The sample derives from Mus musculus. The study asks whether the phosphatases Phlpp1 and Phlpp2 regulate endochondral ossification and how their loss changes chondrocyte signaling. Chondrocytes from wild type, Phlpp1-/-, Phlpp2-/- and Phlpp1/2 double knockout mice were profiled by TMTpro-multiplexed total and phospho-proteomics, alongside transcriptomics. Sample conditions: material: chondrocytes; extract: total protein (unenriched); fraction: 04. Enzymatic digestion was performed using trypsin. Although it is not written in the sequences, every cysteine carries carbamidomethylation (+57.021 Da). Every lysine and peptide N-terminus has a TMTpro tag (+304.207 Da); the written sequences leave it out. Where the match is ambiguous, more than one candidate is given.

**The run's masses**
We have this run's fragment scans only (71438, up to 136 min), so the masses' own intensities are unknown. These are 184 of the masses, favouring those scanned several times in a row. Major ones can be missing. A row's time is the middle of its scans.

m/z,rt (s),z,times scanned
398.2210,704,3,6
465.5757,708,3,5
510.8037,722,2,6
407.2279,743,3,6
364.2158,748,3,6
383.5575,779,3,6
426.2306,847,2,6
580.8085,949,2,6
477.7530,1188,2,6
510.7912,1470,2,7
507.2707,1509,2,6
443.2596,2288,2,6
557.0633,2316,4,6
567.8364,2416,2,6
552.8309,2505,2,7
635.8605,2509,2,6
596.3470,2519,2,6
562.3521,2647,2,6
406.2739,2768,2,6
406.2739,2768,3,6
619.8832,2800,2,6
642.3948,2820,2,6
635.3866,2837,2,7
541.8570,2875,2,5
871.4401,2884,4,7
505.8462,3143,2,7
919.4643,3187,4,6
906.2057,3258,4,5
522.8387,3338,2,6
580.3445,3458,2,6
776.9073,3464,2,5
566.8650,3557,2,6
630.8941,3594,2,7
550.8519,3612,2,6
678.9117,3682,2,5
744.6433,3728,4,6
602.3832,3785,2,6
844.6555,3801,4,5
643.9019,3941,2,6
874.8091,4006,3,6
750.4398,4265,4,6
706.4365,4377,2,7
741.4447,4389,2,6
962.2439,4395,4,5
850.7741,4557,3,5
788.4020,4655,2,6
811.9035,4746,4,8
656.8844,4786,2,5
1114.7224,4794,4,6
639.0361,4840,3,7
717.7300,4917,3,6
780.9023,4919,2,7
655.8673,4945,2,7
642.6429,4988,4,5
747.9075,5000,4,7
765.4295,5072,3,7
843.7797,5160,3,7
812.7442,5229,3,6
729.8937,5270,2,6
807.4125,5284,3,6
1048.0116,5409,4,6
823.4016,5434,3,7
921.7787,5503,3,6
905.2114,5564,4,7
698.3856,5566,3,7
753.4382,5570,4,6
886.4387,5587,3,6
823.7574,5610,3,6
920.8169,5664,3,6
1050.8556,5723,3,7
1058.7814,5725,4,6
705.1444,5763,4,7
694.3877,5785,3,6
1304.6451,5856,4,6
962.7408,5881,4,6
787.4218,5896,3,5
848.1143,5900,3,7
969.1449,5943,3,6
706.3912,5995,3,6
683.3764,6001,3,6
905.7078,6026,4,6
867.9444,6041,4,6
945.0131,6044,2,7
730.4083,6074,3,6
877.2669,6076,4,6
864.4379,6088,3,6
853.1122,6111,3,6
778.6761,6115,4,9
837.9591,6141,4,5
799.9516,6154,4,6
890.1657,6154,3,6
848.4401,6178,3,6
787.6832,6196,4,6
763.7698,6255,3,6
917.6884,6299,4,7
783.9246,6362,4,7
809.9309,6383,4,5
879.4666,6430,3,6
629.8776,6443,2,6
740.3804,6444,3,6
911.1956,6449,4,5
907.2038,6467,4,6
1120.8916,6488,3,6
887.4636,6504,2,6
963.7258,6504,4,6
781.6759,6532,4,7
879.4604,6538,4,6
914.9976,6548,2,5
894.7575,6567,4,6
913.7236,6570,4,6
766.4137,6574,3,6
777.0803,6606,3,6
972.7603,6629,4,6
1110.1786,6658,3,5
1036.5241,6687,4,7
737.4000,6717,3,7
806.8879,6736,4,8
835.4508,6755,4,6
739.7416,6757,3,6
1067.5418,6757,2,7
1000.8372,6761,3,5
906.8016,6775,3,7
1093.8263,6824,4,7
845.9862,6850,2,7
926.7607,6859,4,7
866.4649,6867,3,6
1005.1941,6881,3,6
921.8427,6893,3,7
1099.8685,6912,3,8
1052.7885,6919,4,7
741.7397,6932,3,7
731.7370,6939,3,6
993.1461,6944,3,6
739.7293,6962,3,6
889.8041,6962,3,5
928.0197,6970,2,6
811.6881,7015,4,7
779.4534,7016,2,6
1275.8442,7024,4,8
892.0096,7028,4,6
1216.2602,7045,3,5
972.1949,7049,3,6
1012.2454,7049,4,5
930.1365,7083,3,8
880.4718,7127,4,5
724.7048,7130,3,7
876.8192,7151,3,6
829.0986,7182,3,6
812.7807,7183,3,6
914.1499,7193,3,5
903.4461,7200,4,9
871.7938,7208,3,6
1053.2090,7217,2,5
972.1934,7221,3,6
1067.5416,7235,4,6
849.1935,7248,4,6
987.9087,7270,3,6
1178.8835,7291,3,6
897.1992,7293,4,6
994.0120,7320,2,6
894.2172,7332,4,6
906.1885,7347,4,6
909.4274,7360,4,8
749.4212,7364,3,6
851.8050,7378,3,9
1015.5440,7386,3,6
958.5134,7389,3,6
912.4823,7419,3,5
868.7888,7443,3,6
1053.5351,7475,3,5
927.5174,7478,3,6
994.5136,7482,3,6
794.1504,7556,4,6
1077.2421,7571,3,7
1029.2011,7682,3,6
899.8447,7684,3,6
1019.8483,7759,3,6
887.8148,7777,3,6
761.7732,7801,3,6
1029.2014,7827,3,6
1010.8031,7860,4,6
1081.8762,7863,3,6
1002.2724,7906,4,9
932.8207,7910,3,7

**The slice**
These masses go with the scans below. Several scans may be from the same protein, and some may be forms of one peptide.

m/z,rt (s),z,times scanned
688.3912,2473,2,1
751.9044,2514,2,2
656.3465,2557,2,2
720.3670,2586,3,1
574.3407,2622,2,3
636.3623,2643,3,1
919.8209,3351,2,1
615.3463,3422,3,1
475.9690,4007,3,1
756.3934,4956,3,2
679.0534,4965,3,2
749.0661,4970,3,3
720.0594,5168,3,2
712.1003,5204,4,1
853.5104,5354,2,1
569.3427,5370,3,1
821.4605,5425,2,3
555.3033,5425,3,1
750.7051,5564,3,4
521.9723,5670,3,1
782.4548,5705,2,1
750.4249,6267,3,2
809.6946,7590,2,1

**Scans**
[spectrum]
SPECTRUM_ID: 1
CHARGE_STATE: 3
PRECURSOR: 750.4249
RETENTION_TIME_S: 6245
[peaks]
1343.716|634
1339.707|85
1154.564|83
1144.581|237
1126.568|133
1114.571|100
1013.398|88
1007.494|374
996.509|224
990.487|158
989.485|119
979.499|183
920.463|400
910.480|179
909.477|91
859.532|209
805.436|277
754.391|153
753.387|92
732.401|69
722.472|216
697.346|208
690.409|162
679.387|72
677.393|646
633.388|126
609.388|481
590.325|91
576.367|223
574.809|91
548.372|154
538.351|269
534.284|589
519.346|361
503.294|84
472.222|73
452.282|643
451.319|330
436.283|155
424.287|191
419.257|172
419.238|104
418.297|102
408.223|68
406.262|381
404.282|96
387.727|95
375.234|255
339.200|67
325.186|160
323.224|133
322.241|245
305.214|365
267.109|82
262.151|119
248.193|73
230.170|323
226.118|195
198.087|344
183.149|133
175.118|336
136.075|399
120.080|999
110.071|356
Top hit: FPQPLNM(ox)LEHLASK
Conf.: 99%
Fragment ions:
  120.08 imm F
  677.39 b3
  452.28 b1
  609.39 y3
  305.21 cleaved tag
  110.07 imm H
  451.32 y1
  538.35 y2
  722.47 y4
  859.53 y5
  424.29 a1
  325.19 internal PLN
  472.22 internal PLNM(ox)
  339.20 internal QPL

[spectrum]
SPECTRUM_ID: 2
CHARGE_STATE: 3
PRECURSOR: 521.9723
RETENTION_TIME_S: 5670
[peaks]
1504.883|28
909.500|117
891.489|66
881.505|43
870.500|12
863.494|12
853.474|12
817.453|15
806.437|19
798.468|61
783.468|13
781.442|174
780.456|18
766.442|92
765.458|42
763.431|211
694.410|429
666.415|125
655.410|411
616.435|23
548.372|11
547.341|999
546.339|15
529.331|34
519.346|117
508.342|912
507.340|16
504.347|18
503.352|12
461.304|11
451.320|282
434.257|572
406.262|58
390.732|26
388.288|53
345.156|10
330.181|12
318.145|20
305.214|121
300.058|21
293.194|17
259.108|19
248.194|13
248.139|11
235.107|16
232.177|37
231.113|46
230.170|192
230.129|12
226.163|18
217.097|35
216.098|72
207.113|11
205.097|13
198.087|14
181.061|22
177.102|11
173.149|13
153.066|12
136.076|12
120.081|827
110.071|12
Top hit: ELFSQFGK
Conf.: 99%
Fragment ions:
  547.34 b2
  508.34 y2
  120.08 imm F
  434.26 b1
  694.41 b3
  655.41 y3
  451.32 y1
  763.43 b4-H2O
  781.44 b4
  666.42 a3
  305.21 cleaved tag
  519.35 a2
  909.50 b5
  766.44 y4-NH3
  216.10 internal SQ
  891.49 b5-H2O
  406.26 a1
  881.51 a5
  765.46 y4-H2O
  217.10 internal FS-H2O
  529.33 b2-H2O
  226.16 y1++
  235.11 internal FS
  198.09 internal SQ-H2O
  783.47 y4
  205.10 internal FG
  870.50 y5
  853.47 y5-NH3
  177.10 internal FG-CO
  207.11 internal FS-CO

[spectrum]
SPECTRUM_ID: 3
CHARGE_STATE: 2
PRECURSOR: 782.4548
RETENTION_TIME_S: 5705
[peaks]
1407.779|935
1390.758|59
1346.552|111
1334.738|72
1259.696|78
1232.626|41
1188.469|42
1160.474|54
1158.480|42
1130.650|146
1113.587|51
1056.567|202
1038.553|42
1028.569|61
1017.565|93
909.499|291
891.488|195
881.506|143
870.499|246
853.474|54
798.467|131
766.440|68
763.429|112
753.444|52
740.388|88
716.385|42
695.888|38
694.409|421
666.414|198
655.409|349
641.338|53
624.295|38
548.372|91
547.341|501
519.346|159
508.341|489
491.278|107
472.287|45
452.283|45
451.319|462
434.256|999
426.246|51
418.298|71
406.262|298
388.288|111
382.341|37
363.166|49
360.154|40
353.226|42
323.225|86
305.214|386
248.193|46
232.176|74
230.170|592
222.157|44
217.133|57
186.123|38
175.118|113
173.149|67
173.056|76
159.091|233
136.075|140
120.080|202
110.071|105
The same neutral mass as scan 2, at another charge. Recurring here: that scan's b1, b2, b3, b5, y1, y2, y3 and y5.
Top hit: ELFSQFGK
Conf.: 99%
Fragment ions:
  434.26 b1
  547.34 b2
  508.34 y2
  451.32 y1
  694.41 b3
  305.21 cleaved tag
  655.41 y3
  406.26 a1
  909.50 b5
  870.50 y5
  120.08 imm F
  1056.57 b6
  666.41 a3
  891.49 b5-H2O
  519.35 a2
  1130.65 y7
  881.51 a5
  763.43 b4-H2O
  1017.57 y6
  766.44 y4-NH3
  1028.57 a6
  853.47 y5-NH3
  1113.59 b7
  363.17 internal FSQ
  1038.55 b6-H2O

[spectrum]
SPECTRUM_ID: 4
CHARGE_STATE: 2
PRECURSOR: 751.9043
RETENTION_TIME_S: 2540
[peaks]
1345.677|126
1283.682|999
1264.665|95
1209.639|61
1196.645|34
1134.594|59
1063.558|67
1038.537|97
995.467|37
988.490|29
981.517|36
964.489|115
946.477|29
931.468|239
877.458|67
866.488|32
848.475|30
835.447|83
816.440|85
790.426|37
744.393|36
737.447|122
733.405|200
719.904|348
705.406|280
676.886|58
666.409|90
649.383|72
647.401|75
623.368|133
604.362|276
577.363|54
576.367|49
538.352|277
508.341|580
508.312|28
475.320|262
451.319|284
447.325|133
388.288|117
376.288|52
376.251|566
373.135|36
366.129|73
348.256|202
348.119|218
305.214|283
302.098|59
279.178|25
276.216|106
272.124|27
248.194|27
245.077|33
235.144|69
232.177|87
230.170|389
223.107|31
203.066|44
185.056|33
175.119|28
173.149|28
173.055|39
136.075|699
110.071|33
Top hit: AVEEM(ox)N(deam)GK
Conf.: 99%
Fragment ions:
  508.34 y2
  376.25 b1
  719.90 precursor-CH4SO++
  451.32 y1
  305.21 cleaved tag
  705.41 a4
  604.36 b3
  475.32 b2
  931.47 b6-CH4SO
  348.26 a1
  733.41 b4
  623.37 y3
  447.33 a2
  964.49 y6-CH4SO
  816.44 b5-CH4SO
  835.45 y5-CH4SO
  1063.56 y7-CH4SO
  576.37 a3
  995.47 b6
  988.49 b7-CH4SO

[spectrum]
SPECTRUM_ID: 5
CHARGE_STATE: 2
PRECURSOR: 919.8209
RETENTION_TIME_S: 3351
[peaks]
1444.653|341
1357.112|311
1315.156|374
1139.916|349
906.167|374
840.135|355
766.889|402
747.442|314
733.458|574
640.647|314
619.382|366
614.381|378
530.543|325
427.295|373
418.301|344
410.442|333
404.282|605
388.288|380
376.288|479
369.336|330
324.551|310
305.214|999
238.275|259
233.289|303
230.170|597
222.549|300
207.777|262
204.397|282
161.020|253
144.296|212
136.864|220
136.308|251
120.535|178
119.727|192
Top hit: none found

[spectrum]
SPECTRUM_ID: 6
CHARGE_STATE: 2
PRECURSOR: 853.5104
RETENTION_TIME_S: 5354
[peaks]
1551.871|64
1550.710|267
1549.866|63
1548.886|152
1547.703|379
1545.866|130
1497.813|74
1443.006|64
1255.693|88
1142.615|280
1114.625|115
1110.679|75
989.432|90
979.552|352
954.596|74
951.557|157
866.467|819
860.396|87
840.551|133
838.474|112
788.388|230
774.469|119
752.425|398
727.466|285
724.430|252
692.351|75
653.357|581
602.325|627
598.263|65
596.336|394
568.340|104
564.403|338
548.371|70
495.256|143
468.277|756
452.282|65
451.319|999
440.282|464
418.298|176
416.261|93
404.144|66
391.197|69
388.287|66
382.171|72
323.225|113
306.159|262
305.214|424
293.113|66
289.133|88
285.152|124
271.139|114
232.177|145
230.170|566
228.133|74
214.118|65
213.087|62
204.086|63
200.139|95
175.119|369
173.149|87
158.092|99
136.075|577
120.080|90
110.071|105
Top hit: YQGVNLYIK
Conf.: 99%
Fragment ions:
  451.32 y1
  866.47 b5
  468.28 b1
  653.36 b3
  136.08 imm Y
  440.28 a1
  305.21 cleaved tag
  752.43 b4
  596.34 b2
  979.55 b6
  564.40 y2
  727.47 y3
  1142.62 b7
  724.43 a4
  951.56 a6
  840.55 y4
  1114.63 a7
  271.14 internal GVN
  838.47 a5
  568.34 a2
  200.14 internal NL-CO
  1255.69 b8
  1110.68 y7
  228.13 internal NL
  954.60 y5
  391.20 internal NLY
  214.12 internal VN

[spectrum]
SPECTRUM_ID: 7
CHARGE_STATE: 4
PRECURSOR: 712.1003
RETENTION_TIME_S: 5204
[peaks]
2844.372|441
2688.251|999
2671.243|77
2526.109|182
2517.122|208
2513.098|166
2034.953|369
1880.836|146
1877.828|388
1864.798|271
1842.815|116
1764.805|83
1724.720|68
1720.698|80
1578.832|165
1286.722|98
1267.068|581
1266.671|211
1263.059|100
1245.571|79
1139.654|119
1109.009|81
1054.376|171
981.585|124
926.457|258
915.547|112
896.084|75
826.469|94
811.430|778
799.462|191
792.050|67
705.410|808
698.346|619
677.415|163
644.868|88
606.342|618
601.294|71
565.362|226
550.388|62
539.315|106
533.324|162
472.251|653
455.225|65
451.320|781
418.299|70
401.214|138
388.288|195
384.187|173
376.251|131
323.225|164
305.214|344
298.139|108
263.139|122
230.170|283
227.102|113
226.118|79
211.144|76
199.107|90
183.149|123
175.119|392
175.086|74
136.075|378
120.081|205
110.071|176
Top hit: KEDGTFYEFGDDIPEAPER + a sodium ion in place of a proton (+21.982 Da) (site open)
Conf.: 90%
Fragment ions:
  811.43 y7
  472.25 y4
  698.35 y6
  175.12 y1
  136.08 imm Y
  2034.95 b12
  305.21 cleaved tag
  1864.80 y16
  926.46 y8
  120.08 imm F
  384.19 y3-NH3
  401.21 y3
  981.59 b3
  1139.65 b5
  298.14 internal PEA
  1286.72 b6
  1245.57 y11
  2671.24 b18
  601.29 y5
  455.23 y4-NH3

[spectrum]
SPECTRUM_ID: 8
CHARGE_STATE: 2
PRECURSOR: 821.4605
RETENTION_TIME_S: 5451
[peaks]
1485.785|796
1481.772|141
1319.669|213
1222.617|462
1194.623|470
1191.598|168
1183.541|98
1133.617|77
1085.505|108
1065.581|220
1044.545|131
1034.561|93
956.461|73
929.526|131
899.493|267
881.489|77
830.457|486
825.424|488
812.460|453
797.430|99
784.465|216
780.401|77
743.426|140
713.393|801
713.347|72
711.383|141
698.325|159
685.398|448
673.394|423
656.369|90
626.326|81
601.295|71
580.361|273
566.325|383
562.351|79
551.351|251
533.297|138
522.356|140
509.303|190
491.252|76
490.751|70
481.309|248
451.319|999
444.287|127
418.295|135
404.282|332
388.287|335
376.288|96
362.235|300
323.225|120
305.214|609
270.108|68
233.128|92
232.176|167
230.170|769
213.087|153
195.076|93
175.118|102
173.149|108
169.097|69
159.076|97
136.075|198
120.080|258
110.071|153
Top hit: GFGFVSYEK
Conf.: 99%
Fragment ions:
  451.32 y1
  713.39 b4
  305.21 cleaved tag
  830.46 y4
  812.46 b5
  685.40 a4
  566.33 b3
  362.24 b1
  580.36 y2
  899.49 b6
  120.08 imm F
  481.31 a2
  784.47 a5
  136.08 imm Y
  509.30 b2
  1191.60 b8
  743.43 y3
  929.53 y5
  1044.55 b7-H2O
  562.35 y2-H2O
  1133.62 y7
  881.49 b6-H2O

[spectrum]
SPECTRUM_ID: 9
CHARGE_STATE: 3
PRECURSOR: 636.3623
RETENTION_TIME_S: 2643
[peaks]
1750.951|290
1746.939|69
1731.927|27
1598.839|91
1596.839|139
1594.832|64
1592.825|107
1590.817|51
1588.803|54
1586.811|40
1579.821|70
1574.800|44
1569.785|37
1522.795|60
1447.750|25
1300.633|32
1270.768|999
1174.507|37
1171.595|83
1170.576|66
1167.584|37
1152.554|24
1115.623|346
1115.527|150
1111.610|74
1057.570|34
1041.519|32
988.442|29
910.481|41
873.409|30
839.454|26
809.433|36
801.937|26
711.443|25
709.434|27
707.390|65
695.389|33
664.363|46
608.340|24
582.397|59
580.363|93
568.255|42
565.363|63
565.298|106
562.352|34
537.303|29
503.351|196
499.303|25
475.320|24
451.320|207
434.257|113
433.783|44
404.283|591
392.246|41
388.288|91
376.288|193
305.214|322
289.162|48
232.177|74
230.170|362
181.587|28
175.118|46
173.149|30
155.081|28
Top hit: KEMTNDEK
Conf.: 90%
Fragment ions:
  305.21 cleaved tag
  451.32 y1
  580.36 y2
  664.36 b6++
  433.78 b2++
  910.48 y5
  809.43 y4
  562.35 y2-H2O
  695.39 y3
  1041.52 y6
  499.30 b3++
  1152.55 y7-H2O

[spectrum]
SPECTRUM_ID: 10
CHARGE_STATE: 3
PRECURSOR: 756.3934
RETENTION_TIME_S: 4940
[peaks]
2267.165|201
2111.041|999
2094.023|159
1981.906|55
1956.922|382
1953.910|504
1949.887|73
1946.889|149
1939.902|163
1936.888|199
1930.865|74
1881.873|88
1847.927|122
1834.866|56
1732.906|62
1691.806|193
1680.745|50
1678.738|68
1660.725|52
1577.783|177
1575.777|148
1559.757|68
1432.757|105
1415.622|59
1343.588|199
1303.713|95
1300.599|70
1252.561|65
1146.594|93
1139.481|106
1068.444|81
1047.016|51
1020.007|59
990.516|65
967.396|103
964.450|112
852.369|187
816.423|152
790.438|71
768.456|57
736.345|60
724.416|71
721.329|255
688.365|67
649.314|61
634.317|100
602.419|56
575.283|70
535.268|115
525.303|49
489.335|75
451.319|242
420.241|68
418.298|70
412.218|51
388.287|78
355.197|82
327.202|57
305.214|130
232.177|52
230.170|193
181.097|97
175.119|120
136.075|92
Top hit: DDNSVELTVAEGPYK and a sodium ion in place of a proton (+21.982 Da), position not fixed by the fragments
Conf.: 90%
Fragment ions:
  451.32 y1
  2267.17 precursor
  305.21 cleaved tag
  1847.93 y14
  535.27 b2
  964.45 b6
  1432.76 y10
  1303.71 y9
  136.08 imm Y
  420.24 b1
  990.52 y6
  1732.91 y13
  649.31 b3
  736.35 b4
  768.46 y4

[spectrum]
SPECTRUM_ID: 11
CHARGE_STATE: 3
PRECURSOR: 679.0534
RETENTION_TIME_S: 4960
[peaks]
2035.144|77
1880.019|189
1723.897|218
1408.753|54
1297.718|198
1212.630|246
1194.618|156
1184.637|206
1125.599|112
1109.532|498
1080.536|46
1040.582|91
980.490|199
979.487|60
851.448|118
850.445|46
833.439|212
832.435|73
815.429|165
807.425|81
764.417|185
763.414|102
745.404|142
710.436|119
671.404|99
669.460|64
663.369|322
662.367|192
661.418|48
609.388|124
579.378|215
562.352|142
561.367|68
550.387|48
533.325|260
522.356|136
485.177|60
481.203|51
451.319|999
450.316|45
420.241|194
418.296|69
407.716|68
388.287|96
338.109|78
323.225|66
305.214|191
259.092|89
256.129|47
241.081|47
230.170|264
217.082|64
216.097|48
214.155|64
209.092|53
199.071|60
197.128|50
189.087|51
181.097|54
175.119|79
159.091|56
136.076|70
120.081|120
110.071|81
Top hit: REFSPFGSITSAK
Conf.: 99%
Fragment ions:
  451.32 y1
  1212.63 b8
  1184.64 a8
  305.21 cleaved tag
  1194.62 b8-H2O
  522.36 y2
  609.39 y3
  120.08 imm F
  710.44 y4
  1125.60 b7
  807.43 b4-NH3
  2035.14 precursor
  1408.75 b10-H2O
Apparently also in the isolation window: DIETSEEMLTQK [z=3] - b2 533.33, y2 579.38, b3 662.37, b4 763.41, b5 850.45, b6 979.49

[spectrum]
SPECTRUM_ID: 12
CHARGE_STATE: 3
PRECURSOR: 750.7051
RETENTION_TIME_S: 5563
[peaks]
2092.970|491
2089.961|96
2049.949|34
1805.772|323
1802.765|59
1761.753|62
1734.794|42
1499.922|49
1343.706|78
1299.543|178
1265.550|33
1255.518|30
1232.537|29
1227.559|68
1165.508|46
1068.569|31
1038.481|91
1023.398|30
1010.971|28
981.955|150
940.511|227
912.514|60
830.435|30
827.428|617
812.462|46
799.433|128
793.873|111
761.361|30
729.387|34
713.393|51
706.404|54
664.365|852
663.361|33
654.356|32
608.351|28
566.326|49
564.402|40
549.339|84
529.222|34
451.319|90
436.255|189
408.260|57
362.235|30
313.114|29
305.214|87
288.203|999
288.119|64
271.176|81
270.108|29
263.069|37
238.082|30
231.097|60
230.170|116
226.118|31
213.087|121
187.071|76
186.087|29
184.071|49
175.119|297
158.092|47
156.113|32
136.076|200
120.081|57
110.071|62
Top hit: MLDYLQGSGETPQTDIR and a sodium ion in place of a proton (+21.982 Da), position not fixed by the fragments
Conf.: 90%
Fragment ions:
  288.20 y2
  664.37 b3
  827.43 b4
  175.12 y1
  940.51 b5
  136.08 imm Y
  436.26 b1
  799.43 a4
  793.87 y14++
  1038.48 y9
  305.21 cleaved tag
  549.34 b2
  271.18 y2-NH3
  912.51 a5
  408.26 a1
  158.09 y1-NH3
  1165.51 y11-NH3
  729.39 y6
  226.12 internal PQ
  1068.57 b6
  830.44 y7
  186.09 internal QG

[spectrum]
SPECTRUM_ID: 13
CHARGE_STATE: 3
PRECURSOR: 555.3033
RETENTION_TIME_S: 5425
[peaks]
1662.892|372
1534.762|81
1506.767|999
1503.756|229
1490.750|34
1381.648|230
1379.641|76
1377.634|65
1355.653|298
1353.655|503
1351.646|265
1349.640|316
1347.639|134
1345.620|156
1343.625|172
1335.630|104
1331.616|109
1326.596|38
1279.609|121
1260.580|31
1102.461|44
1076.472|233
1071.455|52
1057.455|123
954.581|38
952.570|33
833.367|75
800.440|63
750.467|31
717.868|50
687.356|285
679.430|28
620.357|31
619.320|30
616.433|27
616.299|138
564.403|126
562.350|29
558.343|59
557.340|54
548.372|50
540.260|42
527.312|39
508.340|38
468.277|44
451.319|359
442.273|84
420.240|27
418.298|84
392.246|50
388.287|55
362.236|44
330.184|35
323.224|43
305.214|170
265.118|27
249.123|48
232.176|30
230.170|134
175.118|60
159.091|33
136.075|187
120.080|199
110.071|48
Top hit: not identified

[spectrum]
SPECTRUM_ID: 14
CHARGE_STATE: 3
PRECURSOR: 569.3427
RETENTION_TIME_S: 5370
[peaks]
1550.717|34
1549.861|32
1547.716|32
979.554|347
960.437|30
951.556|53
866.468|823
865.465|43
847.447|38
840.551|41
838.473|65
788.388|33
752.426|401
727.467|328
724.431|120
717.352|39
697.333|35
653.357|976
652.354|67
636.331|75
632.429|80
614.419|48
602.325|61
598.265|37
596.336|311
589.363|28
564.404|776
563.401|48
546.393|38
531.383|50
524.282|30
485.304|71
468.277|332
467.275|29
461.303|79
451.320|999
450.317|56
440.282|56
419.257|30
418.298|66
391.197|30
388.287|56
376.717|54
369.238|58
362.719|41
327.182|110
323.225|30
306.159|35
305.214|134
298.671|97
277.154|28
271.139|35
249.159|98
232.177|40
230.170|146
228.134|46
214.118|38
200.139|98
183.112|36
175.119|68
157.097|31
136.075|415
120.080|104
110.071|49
Same neutral mass as scan 6, at another charge and at about the same time. Shared peaks include scan 6's b3, b4, b5, b6, y1, y2, y3 and y4.
Top hit: YQGVNLYIK
Conf.: 99%
Fragment ions:
  451.32 y1
  653.36 b3
  866.47 b5
  564.40 y2
  136.08 imm Y
  752.43 b4
  979.55 b6
  468.28 b1
  727.47 y3
  596.34 b2
  305.21 cleaved tag
  724.43 a4
  249.16 internal LY-CO
  200.14 internal NL-CO
  636.33 b3-NH3
  838.47 a5
  440.28 a1
  951.56 a6
  228.13 internal NL
  840.55 y4
  546.39 y2-H2O
  214.12 internal VN
  271.14 internal GVN
  157.10 internal GV
  391.20 internal NLY
  277.15 internal LY

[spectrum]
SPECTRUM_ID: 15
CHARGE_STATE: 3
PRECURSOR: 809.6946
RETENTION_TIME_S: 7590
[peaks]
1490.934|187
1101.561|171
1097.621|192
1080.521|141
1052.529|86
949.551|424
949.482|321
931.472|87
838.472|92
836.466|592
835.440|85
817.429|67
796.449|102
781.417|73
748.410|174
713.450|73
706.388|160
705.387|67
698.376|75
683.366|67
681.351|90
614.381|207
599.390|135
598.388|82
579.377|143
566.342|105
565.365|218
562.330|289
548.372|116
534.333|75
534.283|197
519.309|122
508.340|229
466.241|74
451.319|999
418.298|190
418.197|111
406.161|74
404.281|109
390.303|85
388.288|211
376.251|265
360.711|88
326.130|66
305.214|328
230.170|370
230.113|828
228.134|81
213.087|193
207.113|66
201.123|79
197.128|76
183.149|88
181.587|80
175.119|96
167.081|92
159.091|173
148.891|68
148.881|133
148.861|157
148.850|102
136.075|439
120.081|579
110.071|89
Top hit: AWWSNMFSFDNYEGSAPN
Conf.: 90%
Fragment ions:
  230.11 y2
  120.08 imm F
  136.08 imm Y
  305.21 cleaved tag
  949.48 b5
  562.33 b2
  376.25 b1
  213.09 y2-NH3
  748.41 b3
  159.09 imm W
  1080.52 b6
  931.47 b5-H2O
  1052.53 a6
  835.44 b4
  534.33 a2
  817.43 b4-H2O

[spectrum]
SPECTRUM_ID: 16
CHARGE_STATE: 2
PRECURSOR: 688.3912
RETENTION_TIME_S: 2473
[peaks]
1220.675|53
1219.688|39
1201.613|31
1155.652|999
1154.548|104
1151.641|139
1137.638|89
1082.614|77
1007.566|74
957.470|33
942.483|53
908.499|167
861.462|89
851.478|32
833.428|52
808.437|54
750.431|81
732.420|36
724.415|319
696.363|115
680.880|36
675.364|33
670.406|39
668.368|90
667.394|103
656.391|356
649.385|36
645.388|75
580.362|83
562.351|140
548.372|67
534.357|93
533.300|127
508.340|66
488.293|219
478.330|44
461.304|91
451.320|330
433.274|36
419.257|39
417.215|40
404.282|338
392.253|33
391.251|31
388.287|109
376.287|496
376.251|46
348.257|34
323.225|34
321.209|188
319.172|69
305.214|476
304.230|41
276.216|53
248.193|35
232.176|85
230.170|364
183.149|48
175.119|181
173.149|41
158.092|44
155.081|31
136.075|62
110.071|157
Top hit: VGTM(ox)SEK
Conf.: 98%
Fragment ions:
  376.29 a1
  305.21 cleaved tag
  656.39 precursor-CH4SO++
  404.28 b1
  451.32 y1
  908.50 y6-CH4SO
  562.35 b3
  667.39 y3
  534.36 a3
  461.30 b2
  861.46 b6-CH4SO
  580.36 y2
  750.43 y4-CH4SO
  645.39 b4-CH4SO
  732.42 b5-CH4SO
  649.39 y3-H2O
  851.48 y5-CH4SO

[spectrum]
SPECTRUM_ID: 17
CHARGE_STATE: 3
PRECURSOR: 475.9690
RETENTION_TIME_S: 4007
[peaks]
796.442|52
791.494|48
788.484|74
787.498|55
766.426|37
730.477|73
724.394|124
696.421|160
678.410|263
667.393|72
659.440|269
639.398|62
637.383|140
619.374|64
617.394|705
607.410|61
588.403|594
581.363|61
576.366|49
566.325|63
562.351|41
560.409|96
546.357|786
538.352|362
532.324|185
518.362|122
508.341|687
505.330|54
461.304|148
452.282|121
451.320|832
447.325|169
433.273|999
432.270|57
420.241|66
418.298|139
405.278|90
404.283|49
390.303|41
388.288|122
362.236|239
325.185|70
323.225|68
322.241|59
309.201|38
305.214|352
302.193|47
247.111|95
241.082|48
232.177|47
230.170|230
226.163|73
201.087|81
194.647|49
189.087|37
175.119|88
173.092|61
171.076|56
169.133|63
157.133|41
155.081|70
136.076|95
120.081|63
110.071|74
Top hit: QIALGTSK
Conf.: 99%
Fragment ions:
  433.27 b1
  451.32 y1
  546.36 b2
  617.39 b3
  538.35 y2
  305.21 cleaved tag
  678.41 y4-H2O
  696.42 y4
  518.36 a2
  405.28 a1
  226.16 y1++
  730.48 b4
  639.40 y3
  171.08 internal TS-H2O
  787.50 b5
  791.49 y5-H2O
  189.09 internal TS

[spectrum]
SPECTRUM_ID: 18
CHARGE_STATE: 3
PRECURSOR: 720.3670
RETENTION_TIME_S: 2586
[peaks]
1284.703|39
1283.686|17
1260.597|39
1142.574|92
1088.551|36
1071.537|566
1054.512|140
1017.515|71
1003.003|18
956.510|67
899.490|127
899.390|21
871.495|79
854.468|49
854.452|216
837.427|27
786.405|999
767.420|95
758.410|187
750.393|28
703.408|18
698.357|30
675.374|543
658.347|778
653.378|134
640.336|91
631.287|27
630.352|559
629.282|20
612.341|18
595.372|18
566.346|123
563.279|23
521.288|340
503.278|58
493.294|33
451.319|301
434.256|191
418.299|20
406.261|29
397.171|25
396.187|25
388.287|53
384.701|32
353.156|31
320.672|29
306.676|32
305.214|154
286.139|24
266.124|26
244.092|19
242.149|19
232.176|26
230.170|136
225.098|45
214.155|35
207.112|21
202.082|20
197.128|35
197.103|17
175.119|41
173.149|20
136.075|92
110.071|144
Top hit: ESHQIGDAYSNSDK
Conf.: 99%
Fragment ions:
  786.41 b4
  658.35 b3
  1071.54 b7
  630.35 a3
  521.29 b2
  451.32 y1
  854.45 y5
  434.26 b1
  758.41 a4
  305.21 cleaved tag
  110.07 imm H
  1054.51 b7-NH3
  653.38 y3
  899.49 b5
  566.35 y2
  767.42 y4
  1142.57 b8
  136.08 imm Y
  640.34 b3-H2O
  871.50 a5
  1017.52 y6
  956.51 b6
  503.28 b2-H2O
  225.10 internal SH
  1260.60 y9
  1088.55 y7
  214.16 internal QI-CO
  493.29 a2
  384.70 b4-H2O++
  353.16 internal SHQ
  320.67 b3-H2O++
  406.26 a1
  750.39 y4-NH3
  837.43 y5-NH3
  266.12 internal HQ
  286.14 internal IGD
  563.28 b8-NH3++
  202.08 internal SN
  242.15 internal QI
  244.09 internal GDA
  197.10 internal SH-CO

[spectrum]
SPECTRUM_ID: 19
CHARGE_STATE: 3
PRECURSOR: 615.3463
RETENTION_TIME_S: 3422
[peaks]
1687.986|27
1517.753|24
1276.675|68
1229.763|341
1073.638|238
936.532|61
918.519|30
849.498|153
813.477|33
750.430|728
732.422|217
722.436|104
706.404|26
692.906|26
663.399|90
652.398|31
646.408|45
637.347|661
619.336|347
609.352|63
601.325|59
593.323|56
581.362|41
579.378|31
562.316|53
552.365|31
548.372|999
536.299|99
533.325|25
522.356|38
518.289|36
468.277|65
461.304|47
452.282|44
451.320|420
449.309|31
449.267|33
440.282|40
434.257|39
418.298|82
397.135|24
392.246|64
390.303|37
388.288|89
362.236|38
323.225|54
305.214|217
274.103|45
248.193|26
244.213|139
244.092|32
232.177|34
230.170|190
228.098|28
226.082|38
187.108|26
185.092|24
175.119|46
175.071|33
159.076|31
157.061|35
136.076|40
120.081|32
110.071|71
Top hit: SGSTLVSSSADPK
Conf.: 99%
Fragment ions:
  548.37 y2
  750.43 b5
  637.35 b4
  451.32 y1
  619.34 b4-H2O
  305.21 cleaved tag
  732.42 b5-H2O
  849.50 b6
  722.44 a5
  536.30 b3
  663.40 y3
  392.25 b1
  609.35 a4
  936.53 b7
  274.10 internal SAD
  518.29 b3-H2O
  157.06 internal SS-H2O
  449.27 b2
  175.07 internal SS
  159.08 internal SA
  918.52 b7-H2O
  187.11 internal VS

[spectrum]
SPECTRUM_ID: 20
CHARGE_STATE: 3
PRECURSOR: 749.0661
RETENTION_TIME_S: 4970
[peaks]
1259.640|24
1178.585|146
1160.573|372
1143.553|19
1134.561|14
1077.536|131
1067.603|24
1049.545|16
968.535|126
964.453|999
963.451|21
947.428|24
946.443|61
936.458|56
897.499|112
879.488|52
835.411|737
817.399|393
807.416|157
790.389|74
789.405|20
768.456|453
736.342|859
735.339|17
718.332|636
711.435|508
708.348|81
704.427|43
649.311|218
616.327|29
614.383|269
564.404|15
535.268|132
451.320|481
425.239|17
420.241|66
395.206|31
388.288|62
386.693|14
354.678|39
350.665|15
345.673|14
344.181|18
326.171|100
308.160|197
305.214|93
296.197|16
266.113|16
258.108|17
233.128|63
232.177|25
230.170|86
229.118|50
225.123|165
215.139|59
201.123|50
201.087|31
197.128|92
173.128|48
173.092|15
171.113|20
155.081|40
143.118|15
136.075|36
Relative to scan 10, the neutral mass is about 21.98 Da lighter. The peaks in common include scan 10's b1, b2, b3, b4, b6, y1 and y4. Shifted by that mass: scan 10's y6 to 968.54.
Top hit: DDNSVELTVAEGPYK
Conf.: 99%
Fragment ions:
  964.45 b6
  736.34 b4
  835.41 b5
  718.33 b4-H2O
  711.44 y3
  451.32 y1
  768.46 y4
  817.40 b5-H2O
  1160.57 b8-H2O
  614.38 y2
  649.31 b3
  807.42 a5
  1178.59 b8
  535.27 b2
  1077.54 b7
  968.54 y6
  897.50 y5
  326.17 internal ELT-H2O
  305.21 cleaved tag
  197.13 internal LT-H2O
  708.35 a4
  420.24 b1
  946.44 b6-H2O
  215.14 internal LT
  936.46 a6
  879.49 y5-H2O
  229.12 internal VE
  201.12 internal TV
  173.13 internal TV-CO
  155.08 internal GP
  136.08 imm Y
  201.09 internal AE
  947.43 b6-NH3
  1259.64 b9-H2O
  1067.60 y7
  171.11 internal VA
  344.18 internal ELT
  258.11 internal AEG
  1049.55 a7
  143.12 internal VA-CO
  173.09 internal AE-CO

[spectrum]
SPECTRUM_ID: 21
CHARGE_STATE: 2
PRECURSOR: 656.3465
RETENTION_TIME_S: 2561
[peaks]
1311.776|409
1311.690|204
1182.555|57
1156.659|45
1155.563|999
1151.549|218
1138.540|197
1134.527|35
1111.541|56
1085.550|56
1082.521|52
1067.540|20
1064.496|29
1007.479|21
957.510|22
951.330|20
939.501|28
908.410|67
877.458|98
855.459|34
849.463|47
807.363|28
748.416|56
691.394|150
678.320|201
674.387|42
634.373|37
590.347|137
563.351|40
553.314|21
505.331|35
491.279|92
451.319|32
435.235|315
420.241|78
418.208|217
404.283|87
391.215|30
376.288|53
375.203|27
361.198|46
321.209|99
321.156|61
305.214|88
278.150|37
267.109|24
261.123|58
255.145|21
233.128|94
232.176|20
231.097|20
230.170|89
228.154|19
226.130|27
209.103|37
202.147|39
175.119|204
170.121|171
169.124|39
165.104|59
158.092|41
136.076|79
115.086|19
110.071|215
Top hit: VTEGGEPYR
Conf.: 99%
Fragment ions:
  435.24 y3
  418.21 y3-NH3
  175.12 y1
  1311.69 precursor
  678.32 y6
  691.39 b4
  877.46 b6
  305.21 cleaved tag
  404.28 b1
  136.08 imm Y
  908.41 y8
  321.16 y2-NH3
  748.42 b5
  376.29 a1
  849.46 a6
  158.09 y1-NH3
  634.37 b3
  505.33 b2
  807.36 y7

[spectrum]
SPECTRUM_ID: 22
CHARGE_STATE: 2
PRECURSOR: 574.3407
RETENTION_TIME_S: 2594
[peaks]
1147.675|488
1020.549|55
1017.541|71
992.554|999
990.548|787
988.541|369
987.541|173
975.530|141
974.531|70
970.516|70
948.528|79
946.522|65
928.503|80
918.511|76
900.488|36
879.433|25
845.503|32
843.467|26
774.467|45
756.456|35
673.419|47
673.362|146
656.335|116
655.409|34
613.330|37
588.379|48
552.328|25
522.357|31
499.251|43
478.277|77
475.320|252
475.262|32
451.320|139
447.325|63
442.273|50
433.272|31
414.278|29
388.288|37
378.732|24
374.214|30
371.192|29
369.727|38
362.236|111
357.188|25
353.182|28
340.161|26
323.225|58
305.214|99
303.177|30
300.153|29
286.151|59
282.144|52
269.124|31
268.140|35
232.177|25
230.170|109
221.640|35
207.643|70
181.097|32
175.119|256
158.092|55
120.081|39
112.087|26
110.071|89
Top hit: GLPTTAQR
Conf.: 99%
Fragment ions:
  1147.68 precursor
  175.12 y1
  475.32 b2
  673.36 y6
  656.34 y6-NH3
  362.24 b1
  305.21 cleaved tag
  447.33 a2
  286.15 y2-NH3
  158.09 y1-NH3
  282.14 internal PTT-H2O
  673.42 b4
  774.47 b5
  499.25 internal PTTAQ
  756.46 b5-H2O
  655.41 b4-H2O
  845.50 b6
  475.26 y4
  374.21 y3
  303.18 y2
  300.15 internal PTT
  371.19 internal PTTA
  112.09 imm R-NH3
  357.19 y3-NH3

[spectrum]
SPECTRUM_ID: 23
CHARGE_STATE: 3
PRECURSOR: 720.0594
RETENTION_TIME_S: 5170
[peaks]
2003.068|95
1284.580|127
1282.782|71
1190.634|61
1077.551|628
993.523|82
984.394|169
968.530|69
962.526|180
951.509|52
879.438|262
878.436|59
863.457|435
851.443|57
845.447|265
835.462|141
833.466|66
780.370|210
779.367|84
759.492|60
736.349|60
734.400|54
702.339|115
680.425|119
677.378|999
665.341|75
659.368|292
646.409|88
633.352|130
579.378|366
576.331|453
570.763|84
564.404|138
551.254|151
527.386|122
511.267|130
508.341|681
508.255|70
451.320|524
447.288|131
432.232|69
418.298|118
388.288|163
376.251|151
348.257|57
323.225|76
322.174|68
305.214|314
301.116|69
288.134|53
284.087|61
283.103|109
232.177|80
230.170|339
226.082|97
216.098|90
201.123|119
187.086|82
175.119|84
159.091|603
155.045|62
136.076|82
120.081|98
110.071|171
Top hit: AAETWVDISSNTAGK
Conf.: 99%
Fragment ions:
  677.38 b4
  508.34 y2
  1077.55 b7
  159.09 imm W
  451.32 y1
  576.33 b3
  863.46 b5
  579.38 y3
  305.21 cleaved tag
  659.37 b4-H2O
  845.45 b5-H2O
  962.53 b6
  376.25 b1
  835.46 a5
  447.29 b2
  201.12 internal IS
  680.43 y4
  216.10 internal NT
  968.53 y7
  1190.63 b8
  348.26 a1
  288.13 internal TW
  951.51 y7-NH3

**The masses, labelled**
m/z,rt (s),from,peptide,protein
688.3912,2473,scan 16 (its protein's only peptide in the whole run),VGTM(ox)SEK,Fhl1 (rests on one peptide)
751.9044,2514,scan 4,AVEEM(ox)N(deam)GK,Pabpc4
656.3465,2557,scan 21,VTEGGEPYR,Ganab
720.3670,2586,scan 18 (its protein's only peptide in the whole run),ESHQIGDAYSNSDK,Fibin (rests on one peptide)
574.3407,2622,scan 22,GLPTTAQR,Pabpc4
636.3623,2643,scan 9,KEMTNDEK,Top1
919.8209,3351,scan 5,unassigned,-
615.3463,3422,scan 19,SGSTLVSSSADPK,Ganab
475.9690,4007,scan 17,QIALGTSK,Top1
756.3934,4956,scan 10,"DDNSVELTVAEGPYK, carrying a sodium ion in place of a proton (+21.982 Da) at an undetermined site",Ganab
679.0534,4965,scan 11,REFSPFGSITSAK,Pabpc4
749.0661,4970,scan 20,DDNSVELTVAEGPYK,Ganab
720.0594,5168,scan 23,AAETWVDISSNTAGK,Ganab
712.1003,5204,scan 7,"KEDGTFYEFGDDIPEAPER and a sodium ion in place of a proton (+21.982 Da), position not fixed by the fragments",Nars1
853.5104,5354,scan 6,YQGVNLYIK,Pabpc4
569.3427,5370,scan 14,YQGVNLYIK,Pabpc4
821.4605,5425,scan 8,GFGFVSYEK,Pabpc4
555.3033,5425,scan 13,unassigned,-
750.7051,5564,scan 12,"MLDYLQGSGETPQTDIR, carrying a sodium ion in place of a proton (+21.982 Da) at an undetermined site",Ganab
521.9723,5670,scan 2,ELFSQFGK,Pabpc4
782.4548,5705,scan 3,ELFSQFGK,Pabpc4
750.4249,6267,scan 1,FPQPLNM(ox)LEHLASK,Ganab
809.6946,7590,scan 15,AWWSNMFSFDNYEGSAPN,Ganab

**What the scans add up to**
- Scans 1, 10, 12, 15, 19, 20, 21 and 23: 7 peptides of Neutral alpha-glucosidase AB (Ganab, Q8BHN3). These scans cover residues 134-148, 270-278, 318-332, 338-354, 446-459, 519-536 and 868-880 of its 944 residues.
- Scans 2, 3, 4, 6, 8, 11, 14 and 22: 6 peptides of Polyadenylate-binding protein (Pabpc4, Q6PHQ9). These scans cover residues 209-216, 232-240, 247-254, 291-299, 312-324 and 476-483 of its 660 residues.
- Scans 9 and 17: 2 peptides of DNA topoisomerase 1 (Top1, Q04750). These scans cover residues 286-293 and 715-722 of its 767 residues.